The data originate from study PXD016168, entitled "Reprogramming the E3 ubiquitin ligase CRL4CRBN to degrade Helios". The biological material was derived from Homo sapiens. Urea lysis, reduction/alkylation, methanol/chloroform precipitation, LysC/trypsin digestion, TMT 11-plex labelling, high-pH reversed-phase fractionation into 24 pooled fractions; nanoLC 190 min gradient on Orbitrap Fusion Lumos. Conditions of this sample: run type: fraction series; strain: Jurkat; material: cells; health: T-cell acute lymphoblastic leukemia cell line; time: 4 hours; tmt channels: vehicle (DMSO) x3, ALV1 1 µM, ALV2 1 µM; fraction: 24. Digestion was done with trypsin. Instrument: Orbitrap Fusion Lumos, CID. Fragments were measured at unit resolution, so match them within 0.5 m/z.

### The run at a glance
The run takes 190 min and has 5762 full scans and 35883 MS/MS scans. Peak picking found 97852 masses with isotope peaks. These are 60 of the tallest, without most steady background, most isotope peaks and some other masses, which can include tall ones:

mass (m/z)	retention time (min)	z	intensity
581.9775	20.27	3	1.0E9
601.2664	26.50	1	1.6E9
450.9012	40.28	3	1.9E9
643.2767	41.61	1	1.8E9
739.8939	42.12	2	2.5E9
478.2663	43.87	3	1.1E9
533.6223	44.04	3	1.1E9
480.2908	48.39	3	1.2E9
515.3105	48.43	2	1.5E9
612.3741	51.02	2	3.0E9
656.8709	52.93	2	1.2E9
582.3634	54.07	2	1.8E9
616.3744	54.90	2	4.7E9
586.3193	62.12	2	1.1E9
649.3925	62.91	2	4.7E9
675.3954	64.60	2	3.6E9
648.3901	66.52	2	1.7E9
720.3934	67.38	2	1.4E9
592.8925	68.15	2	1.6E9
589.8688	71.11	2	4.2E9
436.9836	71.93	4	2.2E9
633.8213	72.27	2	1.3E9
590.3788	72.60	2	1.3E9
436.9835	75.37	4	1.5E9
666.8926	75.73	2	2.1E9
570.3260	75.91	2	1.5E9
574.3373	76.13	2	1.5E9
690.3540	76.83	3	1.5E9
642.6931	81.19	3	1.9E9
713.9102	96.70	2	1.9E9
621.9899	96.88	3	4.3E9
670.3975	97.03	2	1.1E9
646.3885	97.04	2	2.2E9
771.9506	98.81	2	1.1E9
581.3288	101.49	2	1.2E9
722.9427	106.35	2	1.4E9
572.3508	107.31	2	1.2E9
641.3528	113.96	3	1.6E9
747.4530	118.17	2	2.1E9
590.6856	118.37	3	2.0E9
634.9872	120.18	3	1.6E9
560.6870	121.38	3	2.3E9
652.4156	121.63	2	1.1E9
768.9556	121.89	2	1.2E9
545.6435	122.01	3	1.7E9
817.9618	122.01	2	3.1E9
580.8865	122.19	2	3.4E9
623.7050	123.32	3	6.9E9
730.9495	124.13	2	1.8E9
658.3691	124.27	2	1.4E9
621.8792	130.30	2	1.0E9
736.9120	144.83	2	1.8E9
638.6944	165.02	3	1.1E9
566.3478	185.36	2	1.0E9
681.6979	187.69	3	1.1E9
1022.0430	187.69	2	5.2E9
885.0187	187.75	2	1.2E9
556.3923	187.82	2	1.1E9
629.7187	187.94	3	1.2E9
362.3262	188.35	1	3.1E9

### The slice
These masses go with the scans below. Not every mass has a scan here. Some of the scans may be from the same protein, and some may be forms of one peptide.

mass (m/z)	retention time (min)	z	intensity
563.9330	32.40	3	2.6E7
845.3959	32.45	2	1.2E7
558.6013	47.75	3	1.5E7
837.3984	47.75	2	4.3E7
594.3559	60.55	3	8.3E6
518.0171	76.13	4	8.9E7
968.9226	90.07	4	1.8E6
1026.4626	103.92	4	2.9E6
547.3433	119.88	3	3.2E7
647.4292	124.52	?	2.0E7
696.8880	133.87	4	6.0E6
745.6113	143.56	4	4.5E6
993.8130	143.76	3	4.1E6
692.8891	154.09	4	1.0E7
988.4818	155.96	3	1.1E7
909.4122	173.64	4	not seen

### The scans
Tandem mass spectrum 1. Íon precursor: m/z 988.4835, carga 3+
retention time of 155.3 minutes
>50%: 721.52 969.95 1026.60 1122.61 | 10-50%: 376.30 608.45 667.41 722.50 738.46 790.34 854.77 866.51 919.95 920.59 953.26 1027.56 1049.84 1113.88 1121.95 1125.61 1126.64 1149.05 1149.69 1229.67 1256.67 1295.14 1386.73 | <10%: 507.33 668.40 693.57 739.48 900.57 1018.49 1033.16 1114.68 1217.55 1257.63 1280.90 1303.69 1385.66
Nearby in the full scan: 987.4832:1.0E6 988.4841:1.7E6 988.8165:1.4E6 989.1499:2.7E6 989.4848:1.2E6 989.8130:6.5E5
Likeliest peptide: (tmt)-HLGAIPPESGDFQEMVC(cam)QAC(cam)MK(tmt) [near certain]
Source protein: Putative E3 ubiquitin-protein ligase UBR7 (UBR7, Q8N806)
Fragment annotation: 376.30 y1, 507.33 y2, 608.45 b4, 667.41 y3, 668.40 y3 M+1, 721.52 b5, 722.50 b5 M+1, 738.46 y4, 739.48 y4 M+1, 790.34 b13++, 854.77 b14++, 866.51 y5, 919.95 b15++, 969.95 b16++, 1026.60 y6, 1027.56 y6 M+1, 1049.84 b17++, 1113.88 b18++, 1121.95 y17++, 1125.61 y7, 1126.64 y7 M+1, 1149.05 b19++, 1256.67 y8, 1257.63 y8 M+1, 1303.69 b11, 1385.66 y9

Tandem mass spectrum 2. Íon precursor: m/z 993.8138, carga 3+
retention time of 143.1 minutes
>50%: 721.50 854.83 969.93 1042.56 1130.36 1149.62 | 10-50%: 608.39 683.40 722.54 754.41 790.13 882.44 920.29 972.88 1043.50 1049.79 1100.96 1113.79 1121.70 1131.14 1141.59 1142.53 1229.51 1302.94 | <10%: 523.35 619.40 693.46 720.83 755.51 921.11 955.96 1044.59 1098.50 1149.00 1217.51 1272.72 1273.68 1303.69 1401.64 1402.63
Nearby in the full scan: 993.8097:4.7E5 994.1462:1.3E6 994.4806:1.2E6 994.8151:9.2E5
Relative to scan 1, this peptide measures about 15.99 Da heavier. Recurring here: that scan's b11, b13++, b14++, b15++, b16++, b17++, b18++ and b19++. Shifted by that mass: that scan's y2 to 523.35, y3 to 683.40, y4 to 754.41, y5 to 882.44, y6 to 1042.56.
Likeliest peptide: (tmt)-HLGAIPPESGDFQEMVC(cam)QAC(cam)M(ox)K(tmt) [near certain]
Source protein: Putative E3 ubiquitin-protein ligase UBR7 (UBR7, Q8N806)
Fragment annotation: 523.35 y2, 608.39 b4, 683.40 y3, 693.46 a5, 721.50 b5, 722.54 b5 M+1, 754.41 y4, 755.51 y4 M+1, 790.13 b13++, 854.83 b14++, 882.44 y5, 920.29 b15++, 969.93 b16++, 1042.56 y6, 1043.50 y6 M+1, 1049.79 b17++, 1113.79 b18++, 1130.36 y17++, 1141.59 y7, 1142.53 y7 M+1, 1149.00 b19++, 1229.51 b20++, 1272.72 y8, 1273.68 y8 M+1, 1302.94 b21++, 1303.69 b11, 1401.64 y9, 1402.63 y9 M+1

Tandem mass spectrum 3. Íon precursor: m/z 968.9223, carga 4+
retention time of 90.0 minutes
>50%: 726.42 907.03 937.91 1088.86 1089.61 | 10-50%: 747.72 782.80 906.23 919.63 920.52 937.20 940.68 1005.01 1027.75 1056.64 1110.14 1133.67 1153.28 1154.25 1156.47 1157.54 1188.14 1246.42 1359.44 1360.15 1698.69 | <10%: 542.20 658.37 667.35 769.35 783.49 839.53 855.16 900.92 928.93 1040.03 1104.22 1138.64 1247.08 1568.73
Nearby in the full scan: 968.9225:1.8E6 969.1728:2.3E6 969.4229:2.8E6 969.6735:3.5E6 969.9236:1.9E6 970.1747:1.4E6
Likeliest peptide: QALYAC(cam)STC(cam)TPEGEEPAGIC(cam)LAC(cam)SYEC(cam)HGSHK(tmt) [very likely]
Source protein: Putative E3 ubiquitin-protein ligase UBR7 (UBR7, Q8N806)
Fragment annotation: 542.20 y7++, 667.35 y9++, 726.42 y17+++, 747.72 y10++, 769.35 y18+++, 782.80 y11++, 839.53 y12++, 919.63 y13++, 1040.03 y16++, 1088.86 y17++, 1089.61 b20-H2O++, 1138.64 b10-H2O, 1153.28 y18++, 1156.47 b10, 1157.54 b10 M+1, 1246.42 y8 or y20++, 1359.44 y22++, 1568.73 b14

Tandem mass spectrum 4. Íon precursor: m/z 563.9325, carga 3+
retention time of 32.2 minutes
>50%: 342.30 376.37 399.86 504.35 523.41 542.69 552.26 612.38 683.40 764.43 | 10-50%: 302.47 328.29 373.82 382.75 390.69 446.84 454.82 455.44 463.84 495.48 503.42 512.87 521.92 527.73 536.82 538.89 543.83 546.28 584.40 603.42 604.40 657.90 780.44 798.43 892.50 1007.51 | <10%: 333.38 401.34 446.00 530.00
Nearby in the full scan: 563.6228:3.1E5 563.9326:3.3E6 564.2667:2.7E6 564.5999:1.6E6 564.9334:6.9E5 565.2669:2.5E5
Likeliest peptide: (tmt)-LC(cam)TC(cam)QDC(cam)M(ox)K(tmt) [near certain]
Source protein: Putative E3 ubiquitin-protein ligase UBR7 (UBR7, Q8N806)
Fragment annotation: 342.30 y3++, 373.82 b4-H2O++, 376.37 y1, 382.75 b4++, 399.86 y4++, 446.84 b5++, 454.82 y5-H2O++, 463.84 y5++, 495.48 b6-H2O++, 503.42 b2, 504.35 b6++, 523.41 y2, 584.40 b7++, 604.40 b3, 657.90 b8++, 683.40 y3, 764.43 b4, 780.44 y4-H2O, 798.43 y4, 892.50 b5, 1007.51 b6

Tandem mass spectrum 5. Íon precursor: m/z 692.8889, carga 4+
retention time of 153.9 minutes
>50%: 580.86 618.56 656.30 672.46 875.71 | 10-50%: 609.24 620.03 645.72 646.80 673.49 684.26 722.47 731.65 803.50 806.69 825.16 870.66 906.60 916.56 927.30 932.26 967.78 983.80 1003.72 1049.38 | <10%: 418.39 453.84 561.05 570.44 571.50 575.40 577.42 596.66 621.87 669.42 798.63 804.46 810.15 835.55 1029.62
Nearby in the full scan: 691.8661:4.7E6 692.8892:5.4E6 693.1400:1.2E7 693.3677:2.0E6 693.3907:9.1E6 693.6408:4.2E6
Likeliest peptide: (tmt)-YISELAITTRPHQIIMPSAIER [near certain]
Source protein: Ubiquitin carboxyl-terminal hydrolase 9X (USP9X, Q93008)
Fragment annotation: 418.39 b5++, 453.84 b6++, 561.05 b8++, 580.86 b13+++, 618.56 b14+++, 621.87 y16+++, 645.72 y17+++, 656.30 b15+++, 672.46 y6, 673.49 y6 M+1, 722.47 b4, 803.50 y7, 804.46 y7 M+1, 806.69 b12++, 825.16 y14++, 835.55 b5, 870.66 b13++, 875.71 y15++, 906.60 b6, 916.56 y8, 927.30 b14++, 932.26 y16++, 967.78 y17++, 983.80 b15++, 1029.62 y9, 1049.38 b16++

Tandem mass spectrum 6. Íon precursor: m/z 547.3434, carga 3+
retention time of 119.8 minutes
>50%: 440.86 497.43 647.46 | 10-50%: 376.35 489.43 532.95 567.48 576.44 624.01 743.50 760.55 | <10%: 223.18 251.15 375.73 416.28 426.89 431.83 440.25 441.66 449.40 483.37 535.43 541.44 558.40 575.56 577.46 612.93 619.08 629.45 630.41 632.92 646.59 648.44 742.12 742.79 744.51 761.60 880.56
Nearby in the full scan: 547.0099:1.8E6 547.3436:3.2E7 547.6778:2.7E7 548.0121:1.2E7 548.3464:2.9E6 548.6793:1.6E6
Likeliest peptide: (tmt)-GETLLHIASIK(tmt) [near certain]
Source protein: BRCA1-associated RING domain protein 1 (BARD1, Q99728)
Fragment annotation: 376.35 y1, 416.28 b2, 440.86 b6++, 449.40 y6++, 489.43 y2, 497.43 b7++, 532.95 b8++, 541.44 precursor-H2O+++, 567.48 b9-H2O++, 576.44 y3, 577.46 y3 M+1, 624.01 b10-H2O++, 629.45 y4-H2O, 647.46 y4, 648.44 y4 M+1, 743.50 b5, 744.51 b5 M+1, 760.55 y5, 761.60 y5 M+1, 880.56 b6

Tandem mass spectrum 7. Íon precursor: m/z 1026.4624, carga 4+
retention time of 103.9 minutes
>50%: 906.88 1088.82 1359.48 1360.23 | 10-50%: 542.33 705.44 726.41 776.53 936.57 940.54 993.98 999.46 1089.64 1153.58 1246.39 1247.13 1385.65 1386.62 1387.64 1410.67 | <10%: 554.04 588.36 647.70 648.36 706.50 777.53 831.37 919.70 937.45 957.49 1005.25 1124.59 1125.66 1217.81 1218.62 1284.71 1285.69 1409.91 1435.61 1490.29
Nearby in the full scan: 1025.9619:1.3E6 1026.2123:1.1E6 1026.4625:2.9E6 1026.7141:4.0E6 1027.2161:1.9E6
Likeliest peptide: (tmt)-QALYAC(cam)STC(cam)TPEGEEPAGIC(cam)LAC(cam)SYEC(cam)HGSHK(tmt) isolated at M+1 [very likely]
Source protein: Putative E3 ubiquitin-protein ligase UBR7 (UBR7, Q8N806)
Fragment annotation: 542.33 b3, 705.44 b4, 706.50 b4 M+1, 726.41 y17+++, 776.53 b5, 831.37 y20+++, 906.88 y22+++, 919.70 y13++, 936.57 b6, 1088.82 y17++, 1124.59 b8, 1125.66 b8 M+1, 1217.81 y19++, 1246.39 y20++, 1284.71 b9, 1285.69 b9 M+1, 1359.48 y22++, 1385.65 b10, 1386.62 b10 M+1, 1409.91 y23++

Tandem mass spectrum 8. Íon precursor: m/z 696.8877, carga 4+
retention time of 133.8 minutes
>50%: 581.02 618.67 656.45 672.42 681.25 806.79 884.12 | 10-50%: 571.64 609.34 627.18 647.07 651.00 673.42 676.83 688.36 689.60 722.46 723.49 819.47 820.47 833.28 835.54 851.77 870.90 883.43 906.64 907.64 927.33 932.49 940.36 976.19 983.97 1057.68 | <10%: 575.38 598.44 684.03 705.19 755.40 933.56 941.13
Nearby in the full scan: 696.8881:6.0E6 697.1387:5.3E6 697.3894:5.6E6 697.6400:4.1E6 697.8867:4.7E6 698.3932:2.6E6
Relative to scan 5, this peptide measures about 16.00 Da heavier. Recurring here: scan 5's b5, b6, b12++, b13+++, b14++, b14+++, b15++ and y6. Moved by the same mass, divided by the ion's charge: that scan's y7 to 819.47, y8 to 932.49, y14++ to 833.28, y15++ to 883.43, y16++ to 940.36.
Likeliest peptide: (tmt)-YISELAITTRPHQIIM(ox)PSAIER [near certain]
Source protein: Ubiquitin carboxyl-terminal hydrolase 9X (USP9X, Q93008)
Fragment annotation: 575.38 y5, 581.02 b13+++, 618.67 b14+++, 672.42 y6, 673.42 y6 M+1, 722.46 b4, 723.49 b4 M+1, 806.79 b12++, 819.47 y7, 820.47 y7 M+1, 833.28 y14++, 835.54 b5, 870.90 b13++ or b21+++, 883.43 y15++, 906.64 b6, 907.64 b6 M+1, 927.33 b14++, 932.49 y8, 933.56 y8 M+1, 940.36 y16++, 983.97 b15++

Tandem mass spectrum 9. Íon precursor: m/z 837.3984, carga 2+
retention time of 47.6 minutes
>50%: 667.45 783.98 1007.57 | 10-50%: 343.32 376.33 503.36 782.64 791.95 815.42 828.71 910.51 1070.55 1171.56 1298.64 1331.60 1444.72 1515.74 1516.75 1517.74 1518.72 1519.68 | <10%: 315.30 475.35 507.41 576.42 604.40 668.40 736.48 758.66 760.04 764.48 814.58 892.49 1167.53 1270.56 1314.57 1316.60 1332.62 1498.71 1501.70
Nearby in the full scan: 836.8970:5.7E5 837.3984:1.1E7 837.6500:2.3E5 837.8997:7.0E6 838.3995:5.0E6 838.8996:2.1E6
Compared with scan 4, this peptide measures about 15.99 Da lighter. Recurring here: that scan's b2, b3, b4, b5, b6 and y1. Shifted by that mass: that scan's y2 to 507.41, y3 to 667.45, y4 to 782.64.
Likeliest peptide: (tmt)-LC(cam)TC(cam)QDC(cam)MK(tmt) [near certain]
Source protein: Putative E3 ubiquitin-protein ligase UBR7 (UBR7, Q8N806)
Fragment annotation: 315.30 a1, 343.32 b1, 376.33 y1, 475.35 a2, 503.36 b2, 507.41 y2, 576.42 a3, 604.40 b3, 667.45 y3, 668.40 y3 M+1, 736.48 a4, 764.48 b4, 782.64 y4, 828.71 precursor-H2O++, 892.49 b5, 910.51 y5, 1007.57 b6, 1070.55 y6, 1167.53 b7, 1171.56 y7, 1270.56 a8, 1298.64 b8, 1314.57 y8-NH3, 1331.60 y8, 1332.62 y8 M+1

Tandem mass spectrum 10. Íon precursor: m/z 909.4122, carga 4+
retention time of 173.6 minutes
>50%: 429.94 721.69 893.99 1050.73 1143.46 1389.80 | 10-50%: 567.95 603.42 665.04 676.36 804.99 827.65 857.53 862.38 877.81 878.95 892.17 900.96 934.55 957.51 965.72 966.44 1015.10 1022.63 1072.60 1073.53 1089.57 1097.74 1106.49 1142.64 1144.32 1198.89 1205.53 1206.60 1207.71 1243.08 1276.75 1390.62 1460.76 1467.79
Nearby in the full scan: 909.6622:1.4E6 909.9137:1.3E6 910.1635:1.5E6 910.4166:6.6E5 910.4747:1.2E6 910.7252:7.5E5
Likeliest peptide: (tmt)-RPYPDPEDEIPDEM(ox)IQC(cam)VVC(cam)EDWFHGR [very likely]
Source protein: Putative E3 ubiquitin-protein ligase UBR7 (UBR7, Q8N806)
Fragment annotation: 429.94 b5++, 603.42 y9++, 665.04 b9++, 721.69 b10++, 827.65 b12++, 892.17 b13++, 893.99 y21+++, 965.72 b14++, 1097.74 y17++, 1106.49 y8, 1205.53 y9, 1206.60 y9 M+1

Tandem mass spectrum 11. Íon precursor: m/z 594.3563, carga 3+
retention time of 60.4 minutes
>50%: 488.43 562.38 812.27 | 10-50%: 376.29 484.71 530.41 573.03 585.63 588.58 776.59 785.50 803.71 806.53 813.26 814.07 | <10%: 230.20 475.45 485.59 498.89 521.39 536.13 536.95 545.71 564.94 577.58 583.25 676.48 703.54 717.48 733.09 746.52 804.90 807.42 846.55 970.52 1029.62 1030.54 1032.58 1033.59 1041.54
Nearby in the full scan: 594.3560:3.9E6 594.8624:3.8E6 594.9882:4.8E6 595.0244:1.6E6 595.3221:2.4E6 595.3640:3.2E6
Likeliest peptide: (tmt)-SLFNDAGNK(tmt)K(tmt) [near certain]
Source protein: BRCA1-associated RING domain protein 1 (BARD1, Q99728)
Fragment annotation: 376.29 y1, 488.43 y5++, 577.58 b3, 588.58 precursor-H2O+++, 676.48 y8++, 703.54 b9++, 733.09 y9++, 806.53 b5, 807.42 b5 M+1, 1030.54 b8-H2O

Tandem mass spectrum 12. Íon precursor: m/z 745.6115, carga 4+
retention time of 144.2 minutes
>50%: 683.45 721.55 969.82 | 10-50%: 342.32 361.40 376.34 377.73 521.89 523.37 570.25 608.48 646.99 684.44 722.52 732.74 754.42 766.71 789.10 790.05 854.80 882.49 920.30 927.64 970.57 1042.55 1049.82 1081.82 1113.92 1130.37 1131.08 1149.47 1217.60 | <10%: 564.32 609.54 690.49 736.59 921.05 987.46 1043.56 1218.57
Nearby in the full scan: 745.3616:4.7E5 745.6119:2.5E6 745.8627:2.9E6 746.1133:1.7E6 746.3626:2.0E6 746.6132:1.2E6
Same neutral mass as scan 2, in a different charge state. The peaks in common include that scan's b18++, b19++, y2, y3, y4, y5, y6 and y17++.
Likeliest peptide: (tmt)-HLGAIPPESGDFQEMVC(cam)QAC(cam)M(ox)K(tmt) [near certain]
Source protein: Putative E3 ubiquitin-protein ligase UBR7 (UBR7, Q8N806)
Fragment annotation: 342.32 y3++, 361.40 b5++, 376.34 y1, 377.73 y4++, 521.89 y6++, 523.37 y2, 608.48 b4, 683.45 y3, 684.44 y3 M+1, 721.55 b5, 722.52 b5 M+1, 754.42 y4, 854.80 b14++, 882.49 y5, 920.30 b15++, 969.82 b16++, 1042.55 y6, 1043.56 y6 M+1, 1049.82 b17++, 1081.82 y16++, 1113.92 b18++, 1130.37 y17++, 1149.47 b19++

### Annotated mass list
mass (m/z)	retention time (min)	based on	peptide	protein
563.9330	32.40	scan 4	(tmt)-LC(cam)TC(cam)QDC(cam)M(ox)K(tmt)	UBR7
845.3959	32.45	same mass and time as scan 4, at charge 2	(tmt)-LC(cam)TC(cam)QDC(cam)M(ox)K(tmt)	UBR7
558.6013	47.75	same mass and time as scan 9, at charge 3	(tmt)-LC(cam)TC(cam)QDC(cam)MK(tmt)	UBR7
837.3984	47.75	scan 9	(tmt)-LC(cam)TC(cam)QDC(cam)MK(tmt)	UBR7
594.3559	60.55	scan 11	(tmt)-SLFNDAGNK(tmt)K(tmt)	BARD1
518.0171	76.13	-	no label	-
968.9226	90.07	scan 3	QALYAC(cam)STC(cam)TPEGEEPAGIC(cam)LAC(cam)SYEC(cam)HGSHK(tmt)	UBR7
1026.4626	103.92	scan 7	(tmt)-QALYAC(cam)STC(cam)TPEGEEPAGIC(cam)LAC(cam)SYEC(cam)HGSHK(tmt) isolated at M+1	UBR7
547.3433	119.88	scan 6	(tmt)-GETLLHIASIK(tmt)	BARD1
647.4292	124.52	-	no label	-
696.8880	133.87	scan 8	(tmt)-YISELAITTRPHQIIM(ox)PSAIER	USP9X
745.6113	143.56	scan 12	(tmt)-HLGAIPPESGDFQEMVC(cam)QAC(cam)M(ox)K(tmt)	UBR7
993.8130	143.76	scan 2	(tmt)-HLGAIPPESGDFQEMVC(cam)QAC(cam)M(ox)K(tmt)	UBR7
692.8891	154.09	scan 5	(tmt)-YISELAITTRPHQIIMPSAIER	USP9X
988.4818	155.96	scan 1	(tmt)-HLGAIPPESGDFQEMVC(cam)QAC(cam)MK(tmt)	UBR7
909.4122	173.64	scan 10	(tmt)-RPYPDPEDEIPDEM(ox)IQC(cam)VVC(cam)EDWFHGR	UBR7

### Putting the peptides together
- Scans 1, 2, 3, 4, 7, 9, 10 and 12: 4 peptides of Putative E3 ubiquitin-protein ligase UBR7 (UBR7, Q8N806). These scans cover residues 56-87, 139-187 and 313-321 of its 425 residues.
- Scans 6 and 11: 2 peptides of BRCA1-associated RING domain protein 1 (BARD1, Q99728). These scans cover residues 131-140 and 428-438 of its 777 residues.